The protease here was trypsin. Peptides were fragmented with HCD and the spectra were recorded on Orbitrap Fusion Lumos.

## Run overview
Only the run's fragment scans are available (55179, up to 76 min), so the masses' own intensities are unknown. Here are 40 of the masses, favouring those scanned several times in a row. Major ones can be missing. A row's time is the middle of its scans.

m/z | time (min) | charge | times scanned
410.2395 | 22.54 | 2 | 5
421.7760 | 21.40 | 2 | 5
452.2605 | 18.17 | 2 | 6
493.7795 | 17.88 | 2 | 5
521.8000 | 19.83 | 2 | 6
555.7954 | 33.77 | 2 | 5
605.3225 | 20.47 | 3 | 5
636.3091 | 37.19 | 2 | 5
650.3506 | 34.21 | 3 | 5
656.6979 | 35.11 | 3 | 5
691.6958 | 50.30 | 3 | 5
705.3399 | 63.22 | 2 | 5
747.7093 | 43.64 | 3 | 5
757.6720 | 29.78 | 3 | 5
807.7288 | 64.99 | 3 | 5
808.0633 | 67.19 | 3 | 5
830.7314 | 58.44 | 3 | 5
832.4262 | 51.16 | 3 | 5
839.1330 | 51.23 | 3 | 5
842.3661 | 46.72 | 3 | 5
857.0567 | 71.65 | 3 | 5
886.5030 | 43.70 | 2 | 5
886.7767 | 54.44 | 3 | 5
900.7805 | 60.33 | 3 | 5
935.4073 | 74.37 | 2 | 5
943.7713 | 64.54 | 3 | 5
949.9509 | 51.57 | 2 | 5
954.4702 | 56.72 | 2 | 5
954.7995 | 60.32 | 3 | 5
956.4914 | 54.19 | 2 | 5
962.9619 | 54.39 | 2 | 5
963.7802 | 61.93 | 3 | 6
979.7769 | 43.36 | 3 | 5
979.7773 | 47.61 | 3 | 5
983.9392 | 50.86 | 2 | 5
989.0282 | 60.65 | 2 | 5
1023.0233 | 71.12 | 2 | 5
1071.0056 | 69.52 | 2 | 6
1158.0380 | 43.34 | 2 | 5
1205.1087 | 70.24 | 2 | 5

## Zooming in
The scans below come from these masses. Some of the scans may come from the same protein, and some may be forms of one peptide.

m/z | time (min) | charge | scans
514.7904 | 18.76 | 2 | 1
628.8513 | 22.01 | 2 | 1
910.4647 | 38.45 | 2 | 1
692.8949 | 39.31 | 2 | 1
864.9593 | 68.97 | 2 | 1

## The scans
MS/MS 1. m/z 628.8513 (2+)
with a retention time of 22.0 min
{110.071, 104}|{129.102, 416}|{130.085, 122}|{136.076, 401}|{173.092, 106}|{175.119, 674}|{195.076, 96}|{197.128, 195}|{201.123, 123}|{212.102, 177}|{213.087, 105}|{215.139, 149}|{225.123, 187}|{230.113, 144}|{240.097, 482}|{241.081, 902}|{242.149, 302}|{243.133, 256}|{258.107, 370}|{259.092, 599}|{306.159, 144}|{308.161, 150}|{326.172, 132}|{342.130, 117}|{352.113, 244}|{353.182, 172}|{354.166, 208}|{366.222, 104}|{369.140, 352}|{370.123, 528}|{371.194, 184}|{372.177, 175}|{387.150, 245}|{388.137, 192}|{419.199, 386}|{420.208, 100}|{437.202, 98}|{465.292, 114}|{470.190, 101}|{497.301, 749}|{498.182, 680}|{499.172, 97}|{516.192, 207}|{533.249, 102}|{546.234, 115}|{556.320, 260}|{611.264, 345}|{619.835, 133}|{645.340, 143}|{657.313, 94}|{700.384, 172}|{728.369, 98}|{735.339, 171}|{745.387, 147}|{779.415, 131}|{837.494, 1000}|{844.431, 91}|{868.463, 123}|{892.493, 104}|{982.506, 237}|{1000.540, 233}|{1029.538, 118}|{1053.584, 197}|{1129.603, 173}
Best match: FDRPALPANVR via the M+1 peak
P(correct): 99%
Fragment matches:
{110.071, 104} (n/a)|{129.102, 416} (n/a)|{130.085, 122} (n/a)|{136.076, 401} (n/a)|{173.092, 106} (n/a)|{175.119, 674} (y1)|{195.076, 96} (n/a)|{197.128, 195} (n/a)|{201.123, 123} (n/a)|{212.102, 177} (n/a)|{213.087, 105} (n/a)|{215.139, 149} (n/a)|{225.123, 187} (n/a)|{230.113, 144} (n/a)|{240.097, 482} (n/a)|{241.081, 902} (n/a)|{242.149, 302} (n/a)|{243.133, 256} (n/a)|{258.107, 370} (n/a)|{259.092, 599} (n/a)|{306.159, 144} (n/a)|{308.161, 150} (n/a)|{326.172, 132} (n/a)|{342.130, 117} (n/a)|{352.113, 244} (n/a)|{353.182, 172} (n/a)|{354.166, 208} (n/a)|{366.222, 104} (n/a)|{369.140, 352} (n/a)|{370.123, 528} (n/a)|{371.194, 184} (n/a)|{372.177, 175} (n/a)|{387.150, 245} (n/a)|{388.137, 192} (n/a)|{419.199, 386} (b3)|{420.208, 100} (n/a)|{437.202, 98} (n/a)|{465.292, 114} (n/a)|{470.190, 101} (n/a)|{497.301, 749} (y9^2+)|{498.182, 680} (n/a)|{499.172, 97} (n/a)|{516.192, 207} (n/a)|{533.249, 102} (n/a)|{546.234, 115} (n/a)|{556.320, 260} (y5)|{611.264, 345} (n/a)|{619.835, 133} (p-NH3^2+)|{645.340, 143} (n/a)|{657.313, 94} (n/a)|{700.384, 172} (b6)|{728.369, 98} (n/a)|{735.339, 171} (n/a)|{745.387, 147} (n/a)|{779.415, 131} (b7-H2O)|{837.494, 1000} (y8)|{844.431, 91} (n/a)|{868.463, 123} (b8)|{892.493, 104} (n/a)|{982.506, 237} (b9)|{1000.540, 233} (n/a)|{1029.538, 118} (n/a)|{1053.584, 197} (n/a)|{1129.603, 173} (n/a)

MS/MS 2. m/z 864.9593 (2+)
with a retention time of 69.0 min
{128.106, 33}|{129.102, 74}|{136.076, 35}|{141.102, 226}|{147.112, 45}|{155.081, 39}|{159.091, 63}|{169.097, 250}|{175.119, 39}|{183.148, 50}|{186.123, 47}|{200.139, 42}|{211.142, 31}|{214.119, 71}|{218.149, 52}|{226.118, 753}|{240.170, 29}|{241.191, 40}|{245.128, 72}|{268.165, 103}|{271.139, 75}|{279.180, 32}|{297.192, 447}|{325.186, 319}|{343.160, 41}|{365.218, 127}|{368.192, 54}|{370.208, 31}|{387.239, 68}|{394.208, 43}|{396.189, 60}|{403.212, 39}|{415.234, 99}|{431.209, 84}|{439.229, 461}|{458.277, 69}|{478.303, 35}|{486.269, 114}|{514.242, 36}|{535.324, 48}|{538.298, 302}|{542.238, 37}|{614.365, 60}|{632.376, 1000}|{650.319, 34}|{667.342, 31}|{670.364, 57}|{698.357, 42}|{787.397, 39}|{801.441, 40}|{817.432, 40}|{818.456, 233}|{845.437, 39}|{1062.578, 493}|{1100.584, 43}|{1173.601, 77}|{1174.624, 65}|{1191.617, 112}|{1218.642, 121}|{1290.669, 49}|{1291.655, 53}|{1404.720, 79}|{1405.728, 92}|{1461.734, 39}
Best match: [+26.0157]-AAGVNVEPFWPGLFAK
P(correct): 90%
Fragment matches:
{128.106, 33} (n/a)|{129.102, 74} (y1-H2O)|{136.076, 35} (n/a)|{141.102, 226} (a2)|{147.112, 45} (y1)|{155.081, 39} (internal PG)|{159.091, 63} (imm. W)|{169.097, 250} (b2)|{175.119, 39} (n/a)|{183.148, 50} (n/a)|{186.123, 47} (internal VN-CO)|{200.139, 42} (y2-H2O)|{211.142, 31} (n/a)|{214.119, 71} (internal VN)|{218.149, 52} (y2)|{226.118, 753} (b3)|{240.170, 29} (n/a)|{241.191, 40} (n/a)|{245.128, 72} (internal PF)|{268.165, 103} (internal PGL)|{271.139, 75} (internal GVN)|{279.180, 32} (n/a)|{297.192, 447} (a4)|{325.186, 319} (b4)|{343.160, 41} (internal NVE)|{365.218, 127} (y3)|{368.192, 54} (n/a)|{370.208, 31} (internal GVNV)|{387.239, 68} (n/a)|{394.208, 43} (n/a)|{396.189, 60} (n/a)|{403.212, 39} (n/a)|{415.234, 99} (internal PGLF)|{431.209, 84} (internal PFW)|{439.229, 461} (b5)|{458.277, 69} (n/a)|{478.303, 35} (y4)|{486.269, 114} (internal PGLFA)|{514.242, 36} (n/a)|{535.324, 48} (y5)|{538.298, 302} (b6)|{542.238, 37} (n/a)|{614.365, 60} (n/a)|{632.376, 1000} (y6)|{650.319, 34} (b7-NH3)|{667.342, 31} (b7)|{670.364, 57} (n/a)|{698.357, 42} (n/a)|{787.397, 39} (n/a)|{801.441, 40} (n/a)|{817.432, 40} (n/a)|{818.456, 233} (y7)|{845.437, 39} (n/a)|{1062.578, 493} (y9)|{1100.584, 43} (n/a)|{1173.601, 77} (y10-H2O)|{1174.624, 65} (n/a)|{1191.617, 112} (y10)|{1218.642, 121} (n/a)|{1290.669, 49} (y11)|{1291.655, 53} (n/a)|{1404.720, 79} (y12)|{1405.728, 92} (y12 isotope)|{1461.734, 39} (n/a)

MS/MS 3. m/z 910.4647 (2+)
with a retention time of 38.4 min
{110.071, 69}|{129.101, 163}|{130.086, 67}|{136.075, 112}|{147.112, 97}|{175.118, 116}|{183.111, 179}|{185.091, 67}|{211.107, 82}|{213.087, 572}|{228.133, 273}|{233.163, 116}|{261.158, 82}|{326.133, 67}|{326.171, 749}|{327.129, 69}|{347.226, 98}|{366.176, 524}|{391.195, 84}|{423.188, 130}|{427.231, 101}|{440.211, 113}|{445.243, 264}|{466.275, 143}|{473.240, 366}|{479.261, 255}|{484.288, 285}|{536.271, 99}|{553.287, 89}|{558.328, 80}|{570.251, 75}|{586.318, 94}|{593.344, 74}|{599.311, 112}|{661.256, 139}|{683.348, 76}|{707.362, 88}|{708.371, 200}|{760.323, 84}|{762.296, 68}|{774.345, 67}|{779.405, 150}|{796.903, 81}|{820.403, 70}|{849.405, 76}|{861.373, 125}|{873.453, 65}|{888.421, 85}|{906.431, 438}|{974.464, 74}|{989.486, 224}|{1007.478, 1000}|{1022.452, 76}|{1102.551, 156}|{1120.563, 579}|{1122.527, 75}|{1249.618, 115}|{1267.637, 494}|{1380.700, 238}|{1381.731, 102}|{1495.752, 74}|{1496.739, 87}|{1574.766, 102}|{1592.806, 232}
Best match: LNPDLFITGSYDHTVK
P(correct): 99%
Fragment matches:
{110.071, 69} (imm. H)|{129.101, 163} (y1-H2O)|{130.086, 67} (y1-NH3)|{136.075, 112} (imm. Y)|{147.112, 97} (y1)|{175.118, 116} (n/a)|{183.111, 179} (n/a)|{185.091, 67} (internal PD-CO)|{211.107, 82} (b2-NH3)|{213.087, 572} (internal PD)|{228.133, 273} (b2)|{233.163, 116} (internal LF-CO)|{261.158, 82} (internal LF)|{326.133, 67} (n/a)|{326.171, 749} (internal PDL)|{327.129, 69} (internal NPD)|{347.226, 98} (y3)|{366.176, 524} (n/a)|{391.195, 84} (n/a)|{423.188, 130} (b4-NH3)|{427.231, 101} (n/a)|{440.211, 113} (b4)|{445.243, 264} (n/a)|{466.275, 143} (y4-H2O)|{473.240, 366} (internal PDLF)|{479.261, 255} (n/a)|{484.288, 285} (y4)|{536.271, 99} (b5-NH3)|{553.287, 89} (b5)|{558.328, 80} (n/a)|{570.251, 75} (n/a)|{586.318, 94} (internal PDLFI)|{593.344, 74} (n/a)|{599.311, 112} (y5)|{661.256, 139} (n/a)|{683.348, 76} (b6-NH3)|{707.362, 88} (n/a)|{708.371, 200} (n/a)|{760.323, 84} (n/a)|{762.296, 68} (n/a)|{774.345, 67} (n/a)|{779.405, 150} (n/a)|{796.903, 81} (y14^2+)|{820.403, 70} (n/a)|{849.405, 76} (y7)|{861.373, 125} (n/a)|{873.453, 65} (n/a)|{888.421, 85} (y8-H2O)|{906.431, 438} (y8)|{974.464, 74} (n/a)|{989.486, 224} (y9-H2O)|{1007.478, 1000} (y9)|{1022.452, 76} (n/a)|{1102.551, 156} (y10-H2O)|{1120.563, 579} (y10)|{1122.527, 75} (n/a)|{1249.618, 115} (y11-H2O)|{1267.637, 494} (y11)|{1380.700, 238} (y12)|{1381.731, 102} (n/a)|{1495.752, 74} (y13)|{1496.739, 87} (n/a)|{1574.766, 102} (b14)|{1592.806, 232} (y14)

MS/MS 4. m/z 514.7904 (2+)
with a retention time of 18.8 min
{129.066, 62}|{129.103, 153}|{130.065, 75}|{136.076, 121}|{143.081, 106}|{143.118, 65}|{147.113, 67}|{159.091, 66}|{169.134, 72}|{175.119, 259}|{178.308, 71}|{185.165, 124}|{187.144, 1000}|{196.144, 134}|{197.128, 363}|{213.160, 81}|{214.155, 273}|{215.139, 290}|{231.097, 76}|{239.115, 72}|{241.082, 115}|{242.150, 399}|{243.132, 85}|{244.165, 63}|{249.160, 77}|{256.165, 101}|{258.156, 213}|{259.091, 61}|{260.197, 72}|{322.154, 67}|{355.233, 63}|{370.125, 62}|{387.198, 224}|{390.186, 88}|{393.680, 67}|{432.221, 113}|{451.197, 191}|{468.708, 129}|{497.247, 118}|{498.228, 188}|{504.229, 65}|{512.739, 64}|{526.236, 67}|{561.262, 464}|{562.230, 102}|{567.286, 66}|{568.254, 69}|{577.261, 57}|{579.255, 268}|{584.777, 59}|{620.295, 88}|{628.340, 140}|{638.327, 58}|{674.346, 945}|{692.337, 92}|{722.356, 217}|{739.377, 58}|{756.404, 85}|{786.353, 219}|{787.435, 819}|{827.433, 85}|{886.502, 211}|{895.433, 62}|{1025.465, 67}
Best match: AAVLLEQER
P(correct): 99%
Fragment matches:
{129.066, 62} (n/a)|{129.103, 153} (n/a)|{130.065, 75} (n/a)|{136.076, 121} (n/a)|{143.081, 106} (b2)|{143.118, 65} (n/a)|{147.113, 67} (n/a)|{159.091, 66} (n/a)|{169.134, 72} (n/a)|{175.119, 259} (y1)|{178.308, 71} (n/a)|{185.165, 124} (n/a)|{187.144, 1000} (n/a)|{196.144, 134} (n/a)|{197.128, 363} (n/a)|{213.160, 81} (n/a)|{214.155, 273} (a3)|{215.139, 290} (n/a)|{231.097, 76} (n/a)|{239.115, 72} (n/a)|{241.082, 115} (n/a)|{242.150, 399} (b3)|{243.132, 85} (n/a)|{244.165, 63} (n/a)|{249.160, 77} (n/a)|{256.165, 101} (n/a)|{258.156, 213} (n/a)|{259.091, 61} (n/a)|{260.197, 72} (n/a)|{322.154, 67} (n/a)|{355.233, 63} (b4)|{370.125, 62} (n/a)|{387.198, 224} (n/a)|{390.186, 88} (n/a)|{393.680, 67} (n/a)|{432.221, 113} (y3)|{451.197, 191} (n/a)|{468.708, 129} (n/a)|{497.247, 118} (n/a)|{498.228, 188} (n/a)|{504.229, 65} (n/a)|{512.739, 64} (n/a)|{526.236, 67} (n/a)|{561.262, 464} (y4)|{562.230, 102} (n/a)|{567.286, 66} (n/a)|{568.254, 69} (n/a)|{577.261, 57} (n/a)|{579.255, 268} (n/a)|{584.777, 59} (n/a)|{620.295, 88} (n/a)|{628.340, 140} (n/a)|{638.327, 58} (n/a)|{674.346, 945} (y5)|{692.337, 92} (n/a)|{722.356, 217} (n/a)|{739.377, 58} (n/a)|{756.404, 85} (n/a)|{786.353, 219} (n/a)|{787.435, 819} (y6)|{827.433, 85} (n/a)|{886.502, 211} (y7)|{895.433, 62} (n/a)|{1025.465, 67} (n/a)

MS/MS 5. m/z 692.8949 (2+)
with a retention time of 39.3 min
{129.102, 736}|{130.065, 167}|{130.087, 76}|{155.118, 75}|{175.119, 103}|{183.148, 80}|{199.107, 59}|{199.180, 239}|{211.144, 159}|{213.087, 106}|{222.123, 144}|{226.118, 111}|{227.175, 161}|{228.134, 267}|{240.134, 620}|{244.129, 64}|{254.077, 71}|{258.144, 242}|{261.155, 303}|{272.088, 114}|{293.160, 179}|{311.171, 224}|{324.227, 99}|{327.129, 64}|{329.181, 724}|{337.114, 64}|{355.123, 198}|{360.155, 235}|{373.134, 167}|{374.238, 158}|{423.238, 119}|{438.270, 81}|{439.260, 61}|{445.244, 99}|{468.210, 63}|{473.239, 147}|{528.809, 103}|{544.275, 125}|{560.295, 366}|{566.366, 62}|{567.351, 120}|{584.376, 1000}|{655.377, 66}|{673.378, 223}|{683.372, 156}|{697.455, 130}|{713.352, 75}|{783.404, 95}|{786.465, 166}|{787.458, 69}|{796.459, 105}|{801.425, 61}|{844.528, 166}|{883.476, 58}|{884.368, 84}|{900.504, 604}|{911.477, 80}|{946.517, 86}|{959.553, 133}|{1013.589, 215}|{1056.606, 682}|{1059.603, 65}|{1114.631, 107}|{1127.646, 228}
Best match: EKAPDFLPLLNK
P(correct): 99%
Fragment matches:
{129.102, 736} (y1-H2O)|{130.065, 167} (n/a)|{130.087, 76} (y1-NH3)|{155.118, 75} (n/a)|{175.119, 103} (n/a)|{183.148, 80} (internal LP-CO)|{199.107, 59} (n/a)|{199.180, 239} (internal LL-CO)|{211.144, 159} (internal LP)|{213.087, 106} (internal PD)|{222.123, 144} (n/a)|{226.118, 111} (n/a)|{227.175, 161} (internal LL)|{228.134, 267} (internal LN)|{240.134, 620} (b2-H2O)|{244.129, 64} (y2-NH3)|{254.077, 71} (n/a)|{258.144, 242} (b2)|{261.155, 303} (y2)|{272.088, 114} (n/a)|{293.160, 179} (n/a)|{311.171, 224} (b3-H2O)|{324.227, 99} (internal LPL)|{327.129, 64} (n/a)|{329.181, 724} (b3)|{337.114, 64} (n/a)|{355.123, 198} (n/a)|{360.155, 235} (internal PDF)|{373.134, 167} (n/a)|{374.238, 158} (y3)|{423.238, 119} (n/a)|{438.270, 81} (internal PLLN)|{439.260, 61} (n/a)|{445.244, 99} (n/a)|{468.210, 63} (n/a)|{473.239, 147} (internal PDFL)|{528.809, 103} (y9^2+)|{544.275, 125} (n/a)|{560.295, 366} (n/a)|{566.366, 62} (n/a)|{567.351, 120} (y5-NH3)|{584.376, 1000} (y5)|{655.377, 66} (n/a)|{673.378, 223} (n/a)|{683.372, 156} (internal PDFLPL)|{697.455, 130} (y6)|{713.352, 75} (n/a)|{783.404, 95} (b7-H2O)|{786.465, 166} (n/a)|{787.458, 69} (n/a)|{796.459, 105} (n/a)|{801.425, 61} (n/a)|{844.528, 166} (y7)|{883.476, 58} (n/a)|{884.368, 84} (n/a)|{900.504, 604} (n/a)|{911.477, 80} (n/a)|{946.517, 86} (n/a)|{959.553, 133} (y8)|{1013.589, 215} (n/a)|{1056.606, 682} (y9)|{1059.603, 65} (n/a)|{1114.631, 107} (n/a)|{1127.646, 228} (y10)

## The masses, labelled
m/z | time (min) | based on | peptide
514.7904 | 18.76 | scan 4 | AAVLLEQER
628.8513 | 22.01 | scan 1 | FDRPALPANVR via the M+1 peak
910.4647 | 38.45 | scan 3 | LNPDLFITGSYDHTVK
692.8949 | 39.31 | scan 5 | EKAPDFLPLLNK
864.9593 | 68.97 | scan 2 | [+26.0157]-AAGVNVEPFWPGLFAK